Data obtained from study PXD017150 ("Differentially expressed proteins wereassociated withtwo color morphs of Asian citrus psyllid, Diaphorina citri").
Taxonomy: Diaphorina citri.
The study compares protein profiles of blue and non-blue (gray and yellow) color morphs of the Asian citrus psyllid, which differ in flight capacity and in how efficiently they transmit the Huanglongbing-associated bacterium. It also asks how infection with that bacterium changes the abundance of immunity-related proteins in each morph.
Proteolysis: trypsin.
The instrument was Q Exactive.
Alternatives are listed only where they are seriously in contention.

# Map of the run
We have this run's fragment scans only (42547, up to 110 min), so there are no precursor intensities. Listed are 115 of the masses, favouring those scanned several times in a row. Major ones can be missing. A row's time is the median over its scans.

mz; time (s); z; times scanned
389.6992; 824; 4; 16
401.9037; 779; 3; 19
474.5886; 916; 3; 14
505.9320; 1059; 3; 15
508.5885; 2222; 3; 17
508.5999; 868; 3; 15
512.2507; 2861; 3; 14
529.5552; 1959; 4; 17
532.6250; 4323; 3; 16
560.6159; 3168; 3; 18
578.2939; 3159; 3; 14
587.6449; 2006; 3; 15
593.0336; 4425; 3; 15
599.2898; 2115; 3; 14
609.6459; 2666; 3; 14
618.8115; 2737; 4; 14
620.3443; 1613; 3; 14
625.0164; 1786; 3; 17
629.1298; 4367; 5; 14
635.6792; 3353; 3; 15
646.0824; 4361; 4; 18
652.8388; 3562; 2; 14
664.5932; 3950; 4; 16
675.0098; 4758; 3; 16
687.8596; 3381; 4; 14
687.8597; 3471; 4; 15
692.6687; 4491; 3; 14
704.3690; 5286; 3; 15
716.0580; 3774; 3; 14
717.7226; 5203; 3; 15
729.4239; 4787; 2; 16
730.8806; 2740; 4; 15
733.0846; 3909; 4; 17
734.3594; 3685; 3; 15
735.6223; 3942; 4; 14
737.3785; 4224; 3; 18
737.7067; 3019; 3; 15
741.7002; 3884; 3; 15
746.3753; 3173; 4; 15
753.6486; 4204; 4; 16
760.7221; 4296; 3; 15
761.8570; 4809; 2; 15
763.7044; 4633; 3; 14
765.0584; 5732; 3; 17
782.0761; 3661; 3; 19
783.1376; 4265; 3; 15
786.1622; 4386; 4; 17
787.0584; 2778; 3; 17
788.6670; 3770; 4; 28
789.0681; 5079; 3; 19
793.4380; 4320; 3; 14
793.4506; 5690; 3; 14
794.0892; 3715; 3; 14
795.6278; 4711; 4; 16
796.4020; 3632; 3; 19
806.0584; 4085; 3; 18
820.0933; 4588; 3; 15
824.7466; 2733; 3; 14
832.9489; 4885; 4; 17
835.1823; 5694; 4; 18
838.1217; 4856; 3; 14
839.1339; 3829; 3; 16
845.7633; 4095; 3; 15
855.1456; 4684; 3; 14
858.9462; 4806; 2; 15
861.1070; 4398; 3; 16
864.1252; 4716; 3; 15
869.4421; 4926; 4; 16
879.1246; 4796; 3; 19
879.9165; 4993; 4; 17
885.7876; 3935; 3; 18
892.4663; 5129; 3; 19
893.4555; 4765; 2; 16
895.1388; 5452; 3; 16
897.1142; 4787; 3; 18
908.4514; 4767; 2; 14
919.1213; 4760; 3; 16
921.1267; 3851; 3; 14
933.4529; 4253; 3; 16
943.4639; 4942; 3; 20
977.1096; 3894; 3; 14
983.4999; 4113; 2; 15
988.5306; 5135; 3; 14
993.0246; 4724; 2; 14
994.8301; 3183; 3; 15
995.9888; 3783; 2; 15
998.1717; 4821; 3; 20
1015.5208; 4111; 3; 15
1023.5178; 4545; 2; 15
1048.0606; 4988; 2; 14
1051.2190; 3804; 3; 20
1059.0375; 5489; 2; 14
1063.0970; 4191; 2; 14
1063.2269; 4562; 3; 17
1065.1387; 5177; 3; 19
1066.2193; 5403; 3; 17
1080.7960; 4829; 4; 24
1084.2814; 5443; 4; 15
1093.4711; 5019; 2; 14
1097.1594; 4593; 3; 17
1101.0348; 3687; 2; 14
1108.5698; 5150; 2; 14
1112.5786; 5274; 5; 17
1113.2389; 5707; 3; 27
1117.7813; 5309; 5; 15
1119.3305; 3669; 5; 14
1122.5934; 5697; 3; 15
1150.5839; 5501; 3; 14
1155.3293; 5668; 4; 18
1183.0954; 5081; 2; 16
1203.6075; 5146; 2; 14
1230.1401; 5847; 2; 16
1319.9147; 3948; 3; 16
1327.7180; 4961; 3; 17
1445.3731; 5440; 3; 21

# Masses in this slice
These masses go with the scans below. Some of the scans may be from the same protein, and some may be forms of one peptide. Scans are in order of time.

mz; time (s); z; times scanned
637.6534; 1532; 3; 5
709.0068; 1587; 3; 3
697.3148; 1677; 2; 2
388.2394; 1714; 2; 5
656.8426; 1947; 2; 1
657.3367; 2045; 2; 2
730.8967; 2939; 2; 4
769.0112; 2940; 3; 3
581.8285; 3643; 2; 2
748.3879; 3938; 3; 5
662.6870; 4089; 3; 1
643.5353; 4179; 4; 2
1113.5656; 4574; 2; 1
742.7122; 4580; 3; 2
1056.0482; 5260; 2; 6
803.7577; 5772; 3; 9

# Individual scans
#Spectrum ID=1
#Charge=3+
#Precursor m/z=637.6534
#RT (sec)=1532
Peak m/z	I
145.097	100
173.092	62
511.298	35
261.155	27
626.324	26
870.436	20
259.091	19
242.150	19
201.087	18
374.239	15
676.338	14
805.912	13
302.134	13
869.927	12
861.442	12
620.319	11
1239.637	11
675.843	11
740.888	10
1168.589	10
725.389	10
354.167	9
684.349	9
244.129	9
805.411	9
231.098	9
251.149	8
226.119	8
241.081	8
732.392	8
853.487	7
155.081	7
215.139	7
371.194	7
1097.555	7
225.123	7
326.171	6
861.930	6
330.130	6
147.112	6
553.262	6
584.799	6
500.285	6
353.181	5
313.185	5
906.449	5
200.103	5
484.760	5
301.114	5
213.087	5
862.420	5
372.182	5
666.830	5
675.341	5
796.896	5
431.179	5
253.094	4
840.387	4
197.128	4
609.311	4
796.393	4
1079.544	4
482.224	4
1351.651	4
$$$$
Candidate peptides: unassigned

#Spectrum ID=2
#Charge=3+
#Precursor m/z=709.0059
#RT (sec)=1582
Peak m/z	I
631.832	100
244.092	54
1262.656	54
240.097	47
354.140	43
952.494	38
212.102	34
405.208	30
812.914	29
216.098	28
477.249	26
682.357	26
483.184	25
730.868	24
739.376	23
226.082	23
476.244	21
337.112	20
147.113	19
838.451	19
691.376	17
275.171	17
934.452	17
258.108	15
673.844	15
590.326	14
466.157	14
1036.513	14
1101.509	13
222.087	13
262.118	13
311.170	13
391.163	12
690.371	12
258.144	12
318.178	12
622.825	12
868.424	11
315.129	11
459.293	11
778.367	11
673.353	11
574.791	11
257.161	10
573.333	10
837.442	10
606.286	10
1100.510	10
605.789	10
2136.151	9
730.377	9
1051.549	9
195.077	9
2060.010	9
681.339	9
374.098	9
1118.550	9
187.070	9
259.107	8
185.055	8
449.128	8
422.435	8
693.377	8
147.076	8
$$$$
Candidate peptides:
1. EQNEFNTPNVNQHNALQK 99%
Source protein: Allergen Cr-PI (LOC103514781, A0A1S4EI64)
Fragment annotation:
m/z 147.113: y1+
m/z 212.102: internal PN
m/z 216.098: internal NT
m/z 226.082: internal NE-H2O
m/z 240.097: b2-H2O+
m/z 244.092: internal NE
m/z 257.161: y2-H2O+
m/z 258.108: b2+
m/z 258.144: y2-NH3+
m/z 262.118: internal FN
m/z 275.171: y2+
m/z 311.170: internal PNV
m/z 354.140: b3-H2O+
m/z 391.163: internal NEF
m/z 459.293: y4+
m/z 483.184: b4-H2O+
m/z 573.333: y5+
m/z 574.791: y10-NH3++
m/z 631.832: y11++
m/z 673.353: y12-H2O++
m/z 673.844: y12-NH3++
m/z 682.357: y12++
m/z 730.377: y13-H2O++
m/z 730.868: y13-NH3++
m/z 739.376: y13++
m/z 812.914: y14++
m/z 838.451: y7+
m/z 868.424: y15-H2O++
m/z 934.452: y16++
m/z 952.494: y8+
m/z 1262.656: y11+

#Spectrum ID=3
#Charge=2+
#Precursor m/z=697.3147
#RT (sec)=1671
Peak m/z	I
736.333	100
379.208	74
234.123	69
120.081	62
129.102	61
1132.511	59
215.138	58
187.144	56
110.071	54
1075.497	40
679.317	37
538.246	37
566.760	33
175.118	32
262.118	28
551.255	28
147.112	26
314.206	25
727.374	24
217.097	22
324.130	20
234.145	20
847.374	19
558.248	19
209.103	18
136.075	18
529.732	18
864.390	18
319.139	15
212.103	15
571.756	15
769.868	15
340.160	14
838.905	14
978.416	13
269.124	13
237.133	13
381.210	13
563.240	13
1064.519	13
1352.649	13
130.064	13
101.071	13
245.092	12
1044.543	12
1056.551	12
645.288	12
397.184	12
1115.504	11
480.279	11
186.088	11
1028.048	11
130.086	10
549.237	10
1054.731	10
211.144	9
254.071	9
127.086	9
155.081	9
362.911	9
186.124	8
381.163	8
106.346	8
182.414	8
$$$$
Candidate peptides:
1. NFGPNQGGAGN(deam)GFR 98%
Source protein: Uncharacterized protein LOC103513652 (LOC103513652, A0A1S3D8M9)
Fragment annotation:
m/z 101.071: Q immonium
m/z 120.081: F immonium
m/z 127.086: internal GP-CO
m/z 155.081: internal GP
m/z 175.118: y1+
m/z 186.088: internal QG
m/z 212.103: internal PN
m/z 234.123: a2+
m/z 245.092: b2-NH3+
m/z 262.118: b2+
m/z 269.124: internal GPN
m/z 319.139: b3+
m/z 340.160: y7++
m/z 379.208: y3+
m/z 397.184: internal GPNQ
m/z 529.732: y11-NH3++
m/z 538.246: y11++
m/z 551.255: y5+
m/z 558.248: y12-NH3++
m/z 566.760: y12++
m/z 679.317: y7+
m/z 736.333: y8+
m/z 847.374: y9-NH3+
m/z 864.390: y9+
m/z 1075.497: y11+
m/z 1132.511: y12+

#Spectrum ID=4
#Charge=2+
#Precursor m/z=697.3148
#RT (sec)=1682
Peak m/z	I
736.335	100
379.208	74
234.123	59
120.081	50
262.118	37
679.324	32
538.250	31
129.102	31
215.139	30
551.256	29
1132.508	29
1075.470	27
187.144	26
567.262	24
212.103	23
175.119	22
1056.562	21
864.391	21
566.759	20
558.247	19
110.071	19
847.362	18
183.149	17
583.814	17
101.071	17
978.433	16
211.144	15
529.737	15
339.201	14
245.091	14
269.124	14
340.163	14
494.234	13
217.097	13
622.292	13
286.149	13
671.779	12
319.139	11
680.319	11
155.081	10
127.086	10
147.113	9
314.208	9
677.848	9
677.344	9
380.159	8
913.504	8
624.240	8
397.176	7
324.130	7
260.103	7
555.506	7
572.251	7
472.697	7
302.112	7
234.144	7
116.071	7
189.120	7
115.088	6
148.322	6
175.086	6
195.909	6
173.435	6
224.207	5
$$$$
The same precursor as scan 3 and at about the same time. Recurring here: that scan's y3+, y5+, y7++, y8+, y9+, y11++, y12+ and y12++.
Candidate peptides:
1. NFGPNQGGAGN(deam)GFR 99%
Source protein: Uncharacterized protein LOC103513652 (LOC103513652, A0A1S3D8M9)
Fragment annotation:
m/z 101.071: Q immonium
m/z 120.081: F immonium
m/z 127.086: internal GP-CO
m/z 155.081: internal GP
m/z 175.119: y1+
m/z 212.103: internal PN
m/z 234.123: a2+
m/z 245.091: b2-NH3+
m/z 262.118: b2+
m/z 269.124: internal GPN
m/z 302.112: b3-NH3+
m/z 319.139: b3+
m/z 340.163: y7++
m/z 379.208: y3+
m/z 494.234: y4+
m/z 529.737: y11-NH3++
m/z 538.250: y11++
m/z 551.256: y5+
m/z 558.247: y12-NH3++
m/z 566.759: y12++
m/z 567.262: y12++ M+1
m/z 622.292: y6+
m/z 736.335: y8+
m/z 847.362: y9-NH3+
m/z 864.391: y9+
m/z 978.433: y10+
m/z 1132.508: y12+

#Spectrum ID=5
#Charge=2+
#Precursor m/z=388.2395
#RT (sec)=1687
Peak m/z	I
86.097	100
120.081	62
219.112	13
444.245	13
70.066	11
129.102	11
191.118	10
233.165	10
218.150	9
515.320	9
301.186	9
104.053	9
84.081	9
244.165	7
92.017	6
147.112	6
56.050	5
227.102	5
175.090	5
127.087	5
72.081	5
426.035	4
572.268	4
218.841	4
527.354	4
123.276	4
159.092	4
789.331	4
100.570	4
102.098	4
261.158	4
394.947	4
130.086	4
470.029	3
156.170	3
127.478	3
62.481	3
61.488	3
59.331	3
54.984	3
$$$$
Candidate peptides: unassigned

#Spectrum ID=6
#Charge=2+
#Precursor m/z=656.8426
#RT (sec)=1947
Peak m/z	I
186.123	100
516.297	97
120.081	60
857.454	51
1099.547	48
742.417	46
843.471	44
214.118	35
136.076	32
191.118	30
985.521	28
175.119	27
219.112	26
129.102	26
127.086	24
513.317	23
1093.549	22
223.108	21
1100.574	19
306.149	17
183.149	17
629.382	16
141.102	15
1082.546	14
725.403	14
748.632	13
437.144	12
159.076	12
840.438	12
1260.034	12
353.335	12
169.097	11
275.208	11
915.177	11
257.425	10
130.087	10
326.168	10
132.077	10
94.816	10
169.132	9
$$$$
Candidate peptides:
1. NVNQNNLPIMR 99%
Source protein: Allergen Cr-PI (LOC103514781, A0A1S4EI64)
Fragment annotation:
m/z 175.119: y1+
m/z 186.123: a2+
m/z 214.118: b2+
m/z 516.297: y4+
m/z 629.382: y5+
m/z 840.438: y7-NH3+
m/z 857.454: y7+
m/z 985.521: y8+
m/z 1082.546: y9-NH3+
m/z 1099.547: y9+

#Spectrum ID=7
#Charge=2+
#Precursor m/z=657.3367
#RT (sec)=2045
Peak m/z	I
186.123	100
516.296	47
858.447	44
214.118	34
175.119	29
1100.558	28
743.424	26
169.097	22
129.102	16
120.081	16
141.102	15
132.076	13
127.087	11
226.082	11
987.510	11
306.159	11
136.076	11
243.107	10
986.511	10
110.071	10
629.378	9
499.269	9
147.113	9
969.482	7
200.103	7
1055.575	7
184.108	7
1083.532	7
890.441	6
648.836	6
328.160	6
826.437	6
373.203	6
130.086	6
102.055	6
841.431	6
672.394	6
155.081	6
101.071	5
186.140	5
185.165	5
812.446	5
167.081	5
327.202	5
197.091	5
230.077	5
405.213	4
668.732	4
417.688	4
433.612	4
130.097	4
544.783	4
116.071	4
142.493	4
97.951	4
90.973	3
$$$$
Against scan 6, this peptide measures about 0.99 Da heavier. Recurring here: scan 6's b2+, y1+, y4+ and y5+. Shifted by that mass: that scan's y7+ to 858.447, y8+ to 986.511, y9+ to 1100.558.
Candidate peptides:
1. NVNQN(deam)NLPIMR 98%
Source protein: Allergen Cr-PI (LOC103514781, A0A1S4EI64)
Fragment annotation:
m/z 101.071: Q immonium
m/z 175.119: y1+
m/z 186.123: a2+
m/z 197.091: b2-NH3+
m/z 214.118: b2+
m/z 230.077: internal N(deam)N
m/z 243.107: internal NQ
m/z 306.159: y2+
m/z 328.160: b3+
m/z 499.269: y4-NH3+
m/z 516.296: y4+
m/z 629.378: y5+
m/z 743.424: y6+
m/z 841.431: y7-NH3+
m/z 858.447: y7+
m/z 969.482: y8-NH3+
m/z 986.511: y8+
m/z 987.510: y8+ M+1
m/z 1083.532: y9-NH3+
m/z 1100.558: y9+

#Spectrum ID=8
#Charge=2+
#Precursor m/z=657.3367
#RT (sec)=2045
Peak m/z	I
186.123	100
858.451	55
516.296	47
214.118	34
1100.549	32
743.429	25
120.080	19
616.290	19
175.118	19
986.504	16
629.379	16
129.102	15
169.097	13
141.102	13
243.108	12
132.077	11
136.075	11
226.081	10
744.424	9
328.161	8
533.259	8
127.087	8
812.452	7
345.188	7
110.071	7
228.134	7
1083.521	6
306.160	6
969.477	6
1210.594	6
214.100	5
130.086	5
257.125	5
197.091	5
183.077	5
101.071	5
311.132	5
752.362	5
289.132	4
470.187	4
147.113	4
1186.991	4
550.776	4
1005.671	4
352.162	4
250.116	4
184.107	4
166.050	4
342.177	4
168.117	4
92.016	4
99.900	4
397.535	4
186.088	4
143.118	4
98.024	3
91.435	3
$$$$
Same precursor as scan 7 and at about the same time. Shared peaks include that scan's y1+, y2+, y4+, y5+, y6+, y7+, y8+ and y9+.
Candidate peptides:
1. NVNQN(deam)NLPIMR 95%
Source protein: Allergen Cr-PI (LOC103514781, A0A1S4EI64)
Fragment annotation:
m/z 101.071: Q immonium
m/z 175.118: y1+
m/z 186.123: a2+
m/z 197.091: b2-NH3+
m/z 214.118: b2+
m/z 228.134: internal NL
m/z 243.108: internal NQ
m/z 289.132: y2-NH3+
m/z 306.160: y2+
m/z 311.132: b3-NH3+
m/z 328.161: b3+
m/z 342.177: internal VNQ
m/z 516.296: y4+
m/z 550.776: y9++
m/z 629.379: y5+
m/z 743.429: y6+
m/z 858.451: y7+
m/z 969.477: y8-NH3+
m/z 986.504: y8+
m/z 1083.521: y9-NH3+
m/z 1100.549: y9+

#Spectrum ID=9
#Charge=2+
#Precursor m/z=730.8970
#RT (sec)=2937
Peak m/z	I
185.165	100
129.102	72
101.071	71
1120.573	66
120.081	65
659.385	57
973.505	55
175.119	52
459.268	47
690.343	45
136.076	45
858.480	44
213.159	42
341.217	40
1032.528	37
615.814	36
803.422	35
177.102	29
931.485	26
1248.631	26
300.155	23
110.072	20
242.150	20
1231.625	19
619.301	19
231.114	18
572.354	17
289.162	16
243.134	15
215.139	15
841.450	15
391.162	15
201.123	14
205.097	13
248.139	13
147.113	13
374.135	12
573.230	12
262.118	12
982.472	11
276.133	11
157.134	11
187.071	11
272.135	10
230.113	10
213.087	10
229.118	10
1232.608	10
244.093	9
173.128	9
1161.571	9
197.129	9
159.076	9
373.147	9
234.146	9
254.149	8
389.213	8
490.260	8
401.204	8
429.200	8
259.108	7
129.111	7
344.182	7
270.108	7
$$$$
Candidate peptides:
1. VIQFDQASLGLNR 99%
Source protein: Neprilysin-2-like (LOC103520151, A0A3Q0JFC5)
Fragment annotation:
m/z 101.071: Q immonium
m/z 120.081: F immonium
m/z 159.076: internal AS
m/z 173.128: internal SL-CO
m/z 175.119: y1+
m/z 185.165: a2+
m/z 201.123: internal SL
m/z 213.159: b2+
m/z 242.150: internal IQ
m/z 244.093: internal DQ
m/z 248.139: internal QF-CO
m/z 272.135: y2-NH3+
m/z 276.133: internal QF
m/z 289.162: y2+
m/z 341.217: b3+
m/z 391.162: internal QFD
m/z 459.268: y4+
m/z 572.354: y5+
m/z 615.814: y11-H2O++
m/z 659.385: y6+
m/z 841.450: y8-NH3+
m/z 858.480: y8+
m/z 973.505: y9+
m/z 1120.573: y10+
m/z 1248.631: y11+

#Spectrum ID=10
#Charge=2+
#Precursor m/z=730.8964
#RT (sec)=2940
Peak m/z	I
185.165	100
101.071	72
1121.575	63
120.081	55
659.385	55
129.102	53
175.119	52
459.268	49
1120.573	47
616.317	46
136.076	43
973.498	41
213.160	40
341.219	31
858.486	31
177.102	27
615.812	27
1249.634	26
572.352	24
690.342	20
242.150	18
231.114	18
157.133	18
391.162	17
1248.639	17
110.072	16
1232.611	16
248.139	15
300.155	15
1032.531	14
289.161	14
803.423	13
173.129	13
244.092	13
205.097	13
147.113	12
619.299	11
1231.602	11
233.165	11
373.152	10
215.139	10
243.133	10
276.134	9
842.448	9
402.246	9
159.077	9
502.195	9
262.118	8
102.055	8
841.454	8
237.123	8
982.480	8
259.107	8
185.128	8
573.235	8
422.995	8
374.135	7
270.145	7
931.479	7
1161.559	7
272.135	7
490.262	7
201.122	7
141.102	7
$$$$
Same precursor as scan 9 and at about the same time. Recurring here: that scan's y2+, y4+, y5+, y6+, y8+, y9+, y10+ and y11+.
Candidate peptides:
1. VIQFDQASLGLNR 99%
Source protein: Neprilysin-2-like (LOC103520151, A0A3Q0JFC5)
Fragment annotation:
m/z 101.071: Q immonium
m/z 120.081: F immonium
m/z 159.077: internal AS
m/z 173.129: internal SL-CO
m/z 175.119: y1+
m/z 185.165: a2+
m/z 201.122: internal SL
m/z 213.160: b2+
m/z 242.150: internal IQ
m/z 244.092: internal DQ
m/z 248.139: internal QF-CO
m/z 272.135: y2-NH3+
m/z 276.134: internal QF
m/z 289.161: y2+
m/z 341.219: b3+
m/z 391.162: internal QFD
m/z 402.246: y3+
m/z 459.268: y4+
m/z 572.352: y5+
m/z 615.812: y11-H2O++
m/z 659.385: y6+
m/z 841.454: y8-NH3+
m/z 858.486: y8+
m/z 973.498: y9+
m/z 1120.573: y10+
m/z 1121.575: y10+ M+1
m/z 1231.602: y11-NH3+
m/z 1232.611: y11-NH3+ M+1
m/z 1248.639: y11+

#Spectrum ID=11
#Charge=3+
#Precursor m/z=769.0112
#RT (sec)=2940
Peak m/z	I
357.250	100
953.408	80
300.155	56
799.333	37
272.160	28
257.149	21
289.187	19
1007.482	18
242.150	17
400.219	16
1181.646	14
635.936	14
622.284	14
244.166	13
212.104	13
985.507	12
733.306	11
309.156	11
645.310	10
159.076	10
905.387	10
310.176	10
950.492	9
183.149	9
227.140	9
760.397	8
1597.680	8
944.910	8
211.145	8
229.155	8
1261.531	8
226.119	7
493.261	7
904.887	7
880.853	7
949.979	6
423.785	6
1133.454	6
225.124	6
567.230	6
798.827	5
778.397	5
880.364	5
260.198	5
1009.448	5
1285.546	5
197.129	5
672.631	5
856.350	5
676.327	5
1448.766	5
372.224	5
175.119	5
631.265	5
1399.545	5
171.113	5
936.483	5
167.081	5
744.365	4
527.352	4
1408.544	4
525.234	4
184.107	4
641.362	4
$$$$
Candidate peptides:
1. TGLQPPNPTDQC(mmts)PHQFGMYK 99%
Source protein: Uncharacterized protein LOC103513652 (LOC103513652, A0A1S3D8M9)
Fragment annotation:
m/z 159.076: b2+
m/z 244.166: a3+
m/z 272.160: b3+
m/z 309.156: internal PPN
m/z 310.176: y2+
m/z 372.224: a4+
m/z 400.219: b4+
m/z 525.234: internal PNPTD
m/z 622.284: internal PPNPTD
m/z 645.310: y5+
m/z 799.333: y13++
m/z 856.350: y14++
m/z 904.887: y15++
m/z 905.387: y15++ M+1
m/z 944.910: y16-NH3++
m/z 953.408: y16++
m/z 1007.482: y8+
m/z 1399.545: y11+
m/z 1597.680: y13+

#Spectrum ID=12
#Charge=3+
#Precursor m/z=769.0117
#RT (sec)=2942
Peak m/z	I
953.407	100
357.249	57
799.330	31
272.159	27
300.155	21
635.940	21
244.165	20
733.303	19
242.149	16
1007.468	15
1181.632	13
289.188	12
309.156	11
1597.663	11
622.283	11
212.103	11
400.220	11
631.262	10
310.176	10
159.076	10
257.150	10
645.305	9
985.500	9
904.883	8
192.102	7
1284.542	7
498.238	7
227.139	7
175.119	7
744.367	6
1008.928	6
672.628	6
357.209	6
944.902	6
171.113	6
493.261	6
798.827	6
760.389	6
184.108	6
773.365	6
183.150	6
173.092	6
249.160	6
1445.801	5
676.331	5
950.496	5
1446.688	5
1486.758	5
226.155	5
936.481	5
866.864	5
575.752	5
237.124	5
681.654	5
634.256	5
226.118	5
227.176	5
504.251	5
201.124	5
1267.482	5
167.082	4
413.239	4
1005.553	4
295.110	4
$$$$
Same precursor as scan 11 and at about the same time. The peaks in common include that scan's b4+, y2+, y5+, y8+, y13+, y13++, y15++ and y16++.
Candidate peptides:
1. TGLQPPNPTDQC(mmts)PHQFGMYK 99%
Source protein: Uncharacterized protein LOC103513652 (LOC103513652, A0A1S3D8M9)
Fragment annotation:
m/z 159.076: b2+
m/z 171.113: internal GL
m/z 184.108: internal PN-CO
m/z 212.103: internal PN
m/z 226.118: internal QP
m/z 242.149: internal LQ
m/z 244.165: a3+
m/z 272.159: b3+
m/z 295.110: internal MY
m/z 309.156: internal PPN
m/z 310.176: y2+
m/z 400.220: b4+
m/z 498.238: y4+
m/z 622.283: internal PPNPTD
m/z 634.256: y10-NH3++
m/z 645.305: y5+
m/z 773.365: y6+
m/z 799.330: y13++
m/z 904.883: y15++
m/z 944.902: y16-NH3++
m/z 953.407: y16++
m/z 1007.468: y8+
m/z 1008.928: y17-NH3++
m/z 1284.542: y10+
m/z 1597.663: y13+

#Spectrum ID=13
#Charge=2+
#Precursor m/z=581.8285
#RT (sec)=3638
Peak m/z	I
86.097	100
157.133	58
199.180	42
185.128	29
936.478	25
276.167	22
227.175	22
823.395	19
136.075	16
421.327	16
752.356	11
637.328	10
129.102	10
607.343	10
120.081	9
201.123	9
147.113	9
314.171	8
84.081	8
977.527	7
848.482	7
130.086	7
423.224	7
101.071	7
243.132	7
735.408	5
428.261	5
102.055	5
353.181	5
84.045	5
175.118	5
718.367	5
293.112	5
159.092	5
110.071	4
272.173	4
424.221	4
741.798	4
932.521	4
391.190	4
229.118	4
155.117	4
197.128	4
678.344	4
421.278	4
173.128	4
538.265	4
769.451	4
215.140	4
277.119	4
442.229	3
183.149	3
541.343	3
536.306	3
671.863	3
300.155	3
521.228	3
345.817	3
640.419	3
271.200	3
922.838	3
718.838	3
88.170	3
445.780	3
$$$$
Candidate peptides:
1. LIIADVFDTR 99%
Source protein: Serine/threonine-protein phosphatase (LOC103512548, A0A3Q0J508)
Fragment annotation:
m/z 86.097: L/I immonium
m/z 120.081: F immonium
m/z 157.133: internal IA-CO
m/z 175.118: y1+
m/z 185.128: internal IA
m/z 199.180: a2+
m/z 227.175: b2+
m/z 276.167: y2+
m/z 300.155: internal IAD
m/z 391.190: y3+
m/z 538.265: y4+
m/z 637.328: y5+
m/z 752.356: y6+
m/z 823.395: y7+
m/z 936.478: y8+
Likely interfering peptide: DLYEVLGVPR, 2+, precursor 580.82. Ions: b2+ 229.118, y2+ 272.173, y4+ 428.261, y5+ 541.343, y7+ 769.451, y8+ 932.521

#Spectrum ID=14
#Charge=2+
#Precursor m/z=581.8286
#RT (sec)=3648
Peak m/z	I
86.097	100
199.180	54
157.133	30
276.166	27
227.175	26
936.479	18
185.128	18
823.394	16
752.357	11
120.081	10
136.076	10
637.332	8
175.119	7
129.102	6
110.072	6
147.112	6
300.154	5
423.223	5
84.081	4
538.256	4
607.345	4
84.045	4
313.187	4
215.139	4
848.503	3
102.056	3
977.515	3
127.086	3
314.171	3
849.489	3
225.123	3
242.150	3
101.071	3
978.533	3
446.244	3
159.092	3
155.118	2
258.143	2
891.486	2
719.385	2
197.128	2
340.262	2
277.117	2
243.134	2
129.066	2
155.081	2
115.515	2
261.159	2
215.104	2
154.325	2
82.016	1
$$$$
Same precursor as scan 13 and at about the same time. Recurring here: that scan's b2+, y1+, y2+, y4+, y5+, y6+, y7+ and y8+.
Candidate peptides:
1. LIIADVFDTR 99%
Source protein: Serine/threonine-protein phosphatase (LOC103512548, A0A3Q0J508)
Fragment annotation:
m/z 86.097: L/I immonium
m/z 120.081: F immonium
m/z 157.133: internal IA-CO
m/z 175.119: y1+
m/z 185.128: internal IA
m/z 199.180: a2+
m/z 215.104: internal DV
m/z 227.175: b2+
m/z 276.166: y2+
m/z 300.154: internal IAD
m/z 340.262: b3+
m/z 538.256: y4+
m/z 637.332: y5+
m/z 752.357: y6+
m/z 823.394: y7+
m/z 936.479: y8+

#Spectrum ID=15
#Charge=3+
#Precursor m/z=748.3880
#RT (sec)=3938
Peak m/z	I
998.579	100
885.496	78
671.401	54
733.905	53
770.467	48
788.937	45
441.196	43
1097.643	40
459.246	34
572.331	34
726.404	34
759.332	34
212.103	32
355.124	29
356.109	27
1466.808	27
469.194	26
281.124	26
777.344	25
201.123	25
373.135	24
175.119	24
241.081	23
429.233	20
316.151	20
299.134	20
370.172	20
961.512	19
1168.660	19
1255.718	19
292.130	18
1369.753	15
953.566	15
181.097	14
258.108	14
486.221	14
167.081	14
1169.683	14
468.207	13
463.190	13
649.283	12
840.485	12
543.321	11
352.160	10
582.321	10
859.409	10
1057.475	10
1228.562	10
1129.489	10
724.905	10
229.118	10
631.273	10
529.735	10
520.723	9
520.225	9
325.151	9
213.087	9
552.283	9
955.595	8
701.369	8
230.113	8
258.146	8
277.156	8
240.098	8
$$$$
Candidate peptides:
1. QEDIYQPNSAVLDVVIFHR 99%
Source protein: Allergen Cr-PI (LOC103514781, A0A1S4EI64)
Fragment annotation:
m/z 175.119: y1+
m/z 201.123: internal DI-CO
m/z 212.103: internal PN
m/z 229.118: internal DI
m/z 230.113: a2+
m/z 240.098: b2-H2O+
m/z 241.081: b2-NH3+
m/z 258.108: b2+
m/z 258.146: internal SAV
m/z 277.156: internal IY
m/z 281.124: internal PNS-H2O
m/z 292.130: internal YQ
m/z 299.134: internal PNS
m/z 355.124: b3-H2O+
m/z 356.109: b3-NH3+
m/z 370.172: internal PNSA
m/z 373.135: b3+
m/z 459.246: y3+
m/z 468.207: b4-H2O+
m/z 469.194: b4-NH3+
m/z 486.221: b4+
m/z 572.331: y4+
m/z 582.321: internal PNSAVL
m/z 631.273: b5-H2O+
m/z 649.283: b5+
m/z 671.401: y5+
m/z 724.905: y13-H2O++
m/z 733.905: y13++
m/z 759.332: b6-H2O+
m/z 770.467: y6+
m/z 777.344: b6+
m/z 788.937: y14-H2O++
m/z 885.496: y7+
m/z 998.579: y8+
m/z 1097.643: y9+
m/z 1129.489: b10-NH3+
m/z 1228.562: b11-NH3+
m/z 1255.718: y11+
m/z 1369.753: y12+
m/z 1466.808: y13+

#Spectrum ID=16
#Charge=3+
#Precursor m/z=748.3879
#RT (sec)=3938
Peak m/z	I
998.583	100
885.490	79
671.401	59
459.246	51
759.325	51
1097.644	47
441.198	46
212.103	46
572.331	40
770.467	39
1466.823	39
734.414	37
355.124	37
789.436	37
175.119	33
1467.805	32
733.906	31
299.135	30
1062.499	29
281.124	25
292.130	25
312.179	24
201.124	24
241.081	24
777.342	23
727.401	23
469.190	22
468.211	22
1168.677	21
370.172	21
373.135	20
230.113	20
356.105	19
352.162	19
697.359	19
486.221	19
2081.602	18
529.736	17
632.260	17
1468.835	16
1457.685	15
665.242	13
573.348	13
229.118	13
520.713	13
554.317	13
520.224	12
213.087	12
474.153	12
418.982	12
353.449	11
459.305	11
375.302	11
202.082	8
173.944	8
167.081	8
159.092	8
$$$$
Same precursor as scan 15 and at about the same time. The peaks in common include scan 15's y4+, y5+, y6+, y7+, y8+, y9+, y13+ and y13++.
Candidate peptides:
1. QEDIYQPNSAVLDVVIFHR 99%
Source protein: Allergen Cr-PI (LOC103514781, A0A1S4EI64)
Fragment annotation:
m/z 175.119: y1+
m/z 201.124: internal DI-CO
m/z 202.082: internal NS
m/z 212.103: internal PN
m/z 229.118: internal DI
m/z 230.113: a2+
m/z 241.081: b2-NH3+
m/z 281.124: internal PNS-H2O
m/z 292.130: internal YQ
m/z 299.135: internal PNS
m/z 312.179: y2+
m/z 355.124: b3-H2O+
m/z 356.105: b3-NH3+
m/z 370.172: internal PNSA
m/z 373.135: b3+
m/z 459.246: y3+
m/z 468.211: b4-H2O+
m/z 469.190: b4-NH3+
m/z 486.221: b4+
m/z 554.317: y4-H2O+
m/z 572.331: y4+
m/z 632.260: b5-NH3+
m/z 671.401: y5+
m/z 733.906: y13++
m/z 734.414: y13++ M+1
m/z 759.325: b6-H2O+
m/z 770.467: y6+
m/z 777.342: b6+
m/z 789.436: y14-NH3++
m/z 885.490: y7+
m/z 998.583: y8+
m/z 1097.644: y9+
m/z 1168.677: y10+
m/z 1466.823: y13+

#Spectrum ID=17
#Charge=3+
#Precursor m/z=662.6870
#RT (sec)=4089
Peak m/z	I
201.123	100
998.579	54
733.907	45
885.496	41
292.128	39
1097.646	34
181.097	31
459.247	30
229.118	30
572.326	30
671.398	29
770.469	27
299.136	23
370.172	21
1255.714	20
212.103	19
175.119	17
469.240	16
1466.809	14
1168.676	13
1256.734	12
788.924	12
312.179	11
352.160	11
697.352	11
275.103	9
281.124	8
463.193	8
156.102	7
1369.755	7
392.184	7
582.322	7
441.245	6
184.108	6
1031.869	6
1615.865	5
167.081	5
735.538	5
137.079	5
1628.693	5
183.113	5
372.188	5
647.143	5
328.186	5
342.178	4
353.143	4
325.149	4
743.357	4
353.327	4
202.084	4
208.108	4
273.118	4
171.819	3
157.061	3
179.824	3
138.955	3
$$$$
Against scan 16, the neutral mass is about 257.10 Da lighter. Recurring here: scan 16's y5+, y6+, y7+, y8+, y9+, y10+, y13+ and y13++. Moved by the same mass: scan 16's b4+ to 229.118 (b2+ here).
Candidate peptides:
1. DIYQPNSAVLDVVIFHR 99%
Source protein: Allergen Cr-PI (LOC103514781, A0A1S4EI64)
Fragment annotation:
m/z 175.119: y1+
m/z 184.108: internal PN-CO
m/z 201.123: a2+
m/z 202.084: internal NS
m/z 212.103: internal PN
m/z 229.118: b2+
m/z 273.118: internal NSA
m/z 281.124: internal PNS-H2O
m/z 292.128: internal YQ
m/z 299.136: internal PNS
m/z 312.179: y2+
m/z 328.186: internal VLD
m/z 370.172: internal PNSA
m/z 372.188: internal NSAV
m/z 392.184: b3+
m/z 459.247: y3+
m/z 469.240: internal PNSAV
m/z 572.326: y4+
m/z 582.322: internal PNSAVL
m/z 671.398: y5+
m/z 733.907: y13++
m/z 770.469: y6+
m/z 788.924: y14-H2O++
m/z 885.496: y7+
m/z 998.579: y8+
m/z 1097.646: y9+
m/z 1168.676: y10+
m/z 1255.714: y11+
m/z 1369.755: y12+
m/z 1466.809: y13+

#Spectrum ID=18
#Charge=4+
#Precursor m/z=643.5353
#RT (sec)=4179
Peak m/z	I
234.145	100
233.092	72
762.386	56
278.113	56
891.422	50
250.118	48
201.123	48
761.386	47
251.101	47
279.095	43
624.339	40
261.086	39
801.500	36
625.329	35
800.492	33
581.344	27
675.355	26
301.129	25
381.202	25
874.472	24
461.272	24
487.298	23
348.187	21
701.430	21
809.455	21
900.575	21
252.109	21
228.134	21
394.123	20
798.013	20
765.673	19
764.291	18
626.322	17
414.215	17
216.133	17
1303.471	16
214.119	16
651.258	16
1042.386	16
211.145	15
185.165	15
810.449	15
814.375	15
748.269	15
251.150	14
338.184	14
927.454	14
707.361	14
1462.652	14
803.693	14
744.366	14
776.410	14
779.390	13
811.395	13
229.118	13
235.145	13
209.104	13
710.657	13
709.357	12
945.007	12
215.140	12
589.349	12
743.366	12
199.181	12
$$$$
Candidate peptides: not identified

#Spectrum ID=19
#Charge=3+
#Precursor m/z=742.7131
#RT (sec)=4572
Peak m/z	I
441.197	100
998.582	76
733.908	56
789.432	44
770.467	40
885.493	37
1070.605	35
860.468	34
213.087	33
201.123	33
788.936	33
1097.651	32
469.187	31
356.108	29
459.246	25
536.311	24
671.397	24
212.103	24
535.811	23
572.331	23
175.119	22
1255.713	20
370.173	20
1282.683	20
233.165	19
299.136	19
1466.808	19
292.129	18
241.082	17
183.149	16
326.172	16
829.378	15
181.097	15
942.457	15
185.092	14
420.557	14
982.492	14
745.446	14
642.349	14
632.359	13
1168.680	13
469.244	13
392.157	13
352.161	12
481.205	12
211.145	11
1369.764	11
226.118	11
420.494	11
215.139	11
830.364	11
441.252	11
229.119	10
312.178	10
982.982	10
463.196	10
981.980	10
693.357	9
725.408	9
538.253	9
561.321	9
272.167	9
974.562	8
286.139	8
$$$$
Compared with scan 16, this peptide measures about 17.02 Da lighter. The peaks in common include that scan's y5+, y6+, y7+, y8+, y9+, y10+, y13+ and y13++. Moved by the same mass: scan 16's b3+ to 356.108, b4+ to 469.187.
Candidate peptides:
1. (pyro)-QEDIYQPNSAVLDVVIFHR 99%
Source protein: Allergen Cr-PI (LOC103514781, A0A1S4EI64)
Fragment annotation:
m/z 175.119: y1+
m/z 201.123: internal DI-CO
m/z 212.103: internal PN
m/z 213.087: a2+
m/z 226.118: internal QP
m/z 229.119: internal DI
m/z 241.082: b2+
m/z 292.129: internal YQ
m/z 299.136: internal PNS
m/z 312.178: y2+
m/z 356.108: b3+
m/z 370.173: internal PNSA
m/z 441.197: a4+
m/z 459.246: y3+
m/z 469.187: b4+
m/z 469.244: internal PNSAV
m/z 572.331: y4+
m/z 671.397: y5+
m/z 733.908: y13++
m/z 770.467: y6+
m/z 788.936: y14-H2O++
m/z 789.432: y14-NH3++
m/z 885.493: y7+
m/z 998.582: y8+
m/z 1097.651: y9+
m/z 1168.680: y10+
m/z 1255.713: y11+
m/z 1369.764: y12+
m/z 1466.808: y13+

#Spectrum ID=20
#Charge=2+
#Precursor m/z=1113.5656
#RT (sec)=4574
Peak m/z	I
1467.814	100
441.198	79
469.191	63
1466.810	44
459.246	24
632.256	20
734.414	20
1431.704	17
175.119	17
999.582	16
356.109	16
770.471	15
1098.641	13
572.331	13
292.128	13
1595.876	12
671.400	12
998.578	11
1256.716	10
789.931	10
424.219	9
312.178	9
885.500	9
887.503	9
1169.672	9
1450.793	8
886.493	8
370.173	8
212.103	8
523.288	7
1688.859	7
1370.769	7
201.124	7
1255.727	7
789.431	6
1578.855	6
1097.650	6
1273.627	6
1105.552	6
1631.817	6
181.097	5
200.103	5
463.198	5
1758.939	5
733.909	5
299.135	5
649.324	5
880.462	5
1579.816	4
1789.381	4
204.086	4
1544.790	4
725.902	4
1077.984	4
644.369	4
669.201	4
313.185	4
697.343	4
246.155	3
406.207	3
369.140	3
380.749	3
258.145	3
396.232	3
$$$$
Same neutral mass as scan 19, in a different charge state and at about the same time. The peaks in common include that scan's y5+, y6+, y7+, y8+, y9+, y11+, y13+ and y13++.
Candidate peptides:
1. (pyro)-QEDIYQPNSAVLDVVIFHR 99%
Source protein: Allergen Cr-PI (LOC103514781, A0A1S4EI64)
Fragment annotation:
m/z 175.119: y1+
m/z 258.145: internal SAV
m/z 299.135: internal PNS
m/z 312.178: y2+
m/z 356.109: b3+
m/z 370.173: internal PNSA
m/z 441.198: a4+
m/z 459.246: y3+
m/z 469.191: b4+
m/z 572.331: y4+
m/z 632.256: b5+
m/z 671.400: y5+
m/z 733.909: y13++
m/z 770.471: y6+
m/z 789.431: y14-NH3++
m/z 789.931: y14-NH3++ M+1
m/z 885.500: y7+
m/z 998.578: y8+
m/z 1097.650: y9+
m/z 1255.727: y11+
m/z 1466.810: y13+

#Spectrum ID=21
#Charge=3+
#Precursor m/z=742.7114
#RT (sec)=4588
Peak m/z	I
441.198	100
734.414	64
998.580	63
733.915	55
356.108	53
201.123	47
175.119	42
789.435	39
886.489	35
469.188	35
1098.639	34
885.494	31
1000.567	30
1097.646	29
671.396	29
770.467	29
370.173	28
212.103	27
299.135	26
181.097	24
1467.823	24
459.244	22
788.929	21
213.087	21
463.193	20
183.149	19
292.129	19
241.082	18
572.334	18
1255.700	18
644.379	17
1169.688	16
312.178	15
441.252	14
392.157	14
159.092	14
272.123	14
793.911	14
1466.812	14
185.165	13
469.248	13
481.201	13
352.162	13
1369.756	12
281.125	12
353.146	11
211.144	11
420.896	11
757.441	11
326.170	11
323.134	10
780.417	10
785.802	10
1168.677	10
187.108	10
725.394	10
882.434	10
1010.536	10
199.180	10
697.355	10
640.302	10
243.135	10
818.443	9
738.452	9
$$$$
Same neutral mass as scan 20, at another charge and at about the same time. The peaks in common include scan 20's y5+, y6+, y7+, y8+, y9+, y11+, y13+ and y13++.
Candidate peptides:
1. (pyro)-QEDIYQPNSAVLDVVIFHR 99%
Source protein: Allergen Cr-PI (LOC103514781, A0A1S4EI64)
Fragment annotation:
m/z 175.119: y1+
m/z 212.103: internal PN
m/z 213.087: a2+
m/z 241.082: b2+
m/z 281.125: internal PNS-H2O
m/z 292.129: internal YQ
m/z 299.135: internal PNS
m/z 312.178: y2+
m/z 356.108: b3+
m/z 370.173: internal PNSA
m/z 441.198: a4+
m/z 459.244: y3+
m/z 469.188: b4+
m/z 572.334: y4+
m/z 671.396: y5+
m/z 725.394: y13-NH3++
m/z 733.915: y13++
m/z 734.414: y13++ M+1
m/z 770.467: y6+
m/z 788.929: y14-H2O++
m/z 789.435: y14-NH3++
m/z 885.494: y7+
m/z 998.580: y8+
m/z 1097.646: y9+
m/z 1168.677: y10+
m/z 1255.700: y11+
m/z 1369.756: y12+
m/z 1466.812: y13+
m/z 1467.823: y13+ M+1

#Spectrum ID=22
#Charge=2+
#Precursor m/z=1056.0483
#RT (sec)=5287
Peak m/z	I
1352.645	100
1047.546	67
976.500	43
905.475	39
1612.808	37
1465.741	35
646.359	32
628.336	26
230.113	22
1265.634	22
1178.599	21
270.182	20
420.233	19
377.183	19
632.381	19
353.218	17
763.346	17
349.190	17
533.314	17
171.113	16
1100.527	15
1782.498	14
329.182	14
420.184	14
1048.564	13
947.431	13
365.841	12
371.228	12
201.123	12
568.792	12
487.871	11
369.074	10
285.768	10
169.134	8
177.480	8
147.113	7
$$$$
Candidate peptides: unassigned

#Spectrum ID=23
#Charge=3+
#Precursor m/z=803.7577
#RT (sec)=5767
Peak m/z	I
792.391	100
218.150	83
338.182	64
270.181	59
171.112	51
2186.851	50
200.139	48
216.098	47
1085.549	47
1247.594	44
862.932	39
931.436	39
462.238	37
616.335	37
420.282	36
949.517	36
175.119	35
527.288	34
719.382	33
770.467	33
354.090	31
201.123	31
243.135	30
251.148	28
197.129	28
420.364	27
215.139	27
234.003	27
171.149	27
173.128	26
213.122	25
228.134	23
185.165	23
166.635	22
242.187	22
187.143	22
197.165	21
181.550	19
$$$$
Candidate peptides: no peptide assigned

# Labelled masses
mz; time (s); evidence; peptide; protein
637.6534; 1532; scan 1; not assigned; -
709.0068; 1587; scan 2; EQNEFNTPNVNQHNALQK; Allergen Cr-PI (A0A1S4EI64)
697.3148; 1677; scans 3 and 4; NFGPNQGGAGN(deam)GFR; Uncharacterized protein LOC103513652 (A0A1S3D8M9)
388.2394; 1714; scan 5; not assigned; -
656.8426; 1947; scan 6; NVNQNNLPIMR; Allergen Cr-PI (A0A1S4EI64)
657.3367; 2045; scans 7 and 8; NVNQN(deam)NLPIMR; Allergen Cr-PI (A0A1S4EI64)
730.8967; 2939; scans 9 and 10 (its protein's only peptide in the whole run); VIQFDQASLGLNR; Neprilysin-2-like (A0A3Q0JFC5) (rests on one peptide)
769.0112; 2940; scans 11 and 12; TGLQPPNPTDQC(mmts)PHQFGMYK; Uncharacterized protein LOC103513652 (A0A1S3D8M9)
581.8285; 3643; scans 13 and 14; LIIADVFDTR; Serine/threonine-protein phosphatase (A0A3Q0J508)
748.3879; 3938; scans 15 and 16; QEDIYQPNSAVLDVVIFHR; Allergen Cr-PI (A0A1S4EI64)
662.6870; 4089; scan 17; DIYQPNSAVLDVVIFHR; Allergen Cr-PI (A0A1S4EI64)
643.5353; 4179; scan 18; not assigned; -
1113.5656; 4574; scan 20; (pyro)-QEDIYQPNSAVLDVVIFHR; Allergen Cr-PI (A0A1S4EI64)
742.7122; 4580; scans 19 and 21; (pyro)-QEDIYQPNSAVLDVVIFHR; Allergen Cr-PI (A0A1S4EI64)
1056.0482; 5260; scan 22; not assigned; -
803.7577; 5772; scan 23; not assigned; -

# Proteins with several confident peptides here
- Scans 2, 6, 7, 8, 15, 16, 17, 19, 20 and 21: 4 peptides of Allergen Cr-PI (LOC103514781, A0A1S4EI64). These scans cover residues 944-961 and 981-1010 of its 1078 residues.
- Scans 3, 4, 11 and 12: 2 peptides of Uncharacterized protein LOC103513652 (LOC103513652, A0A1S3D8M9). These scans cover residues 13-32 and 274-287 of its 306 residues.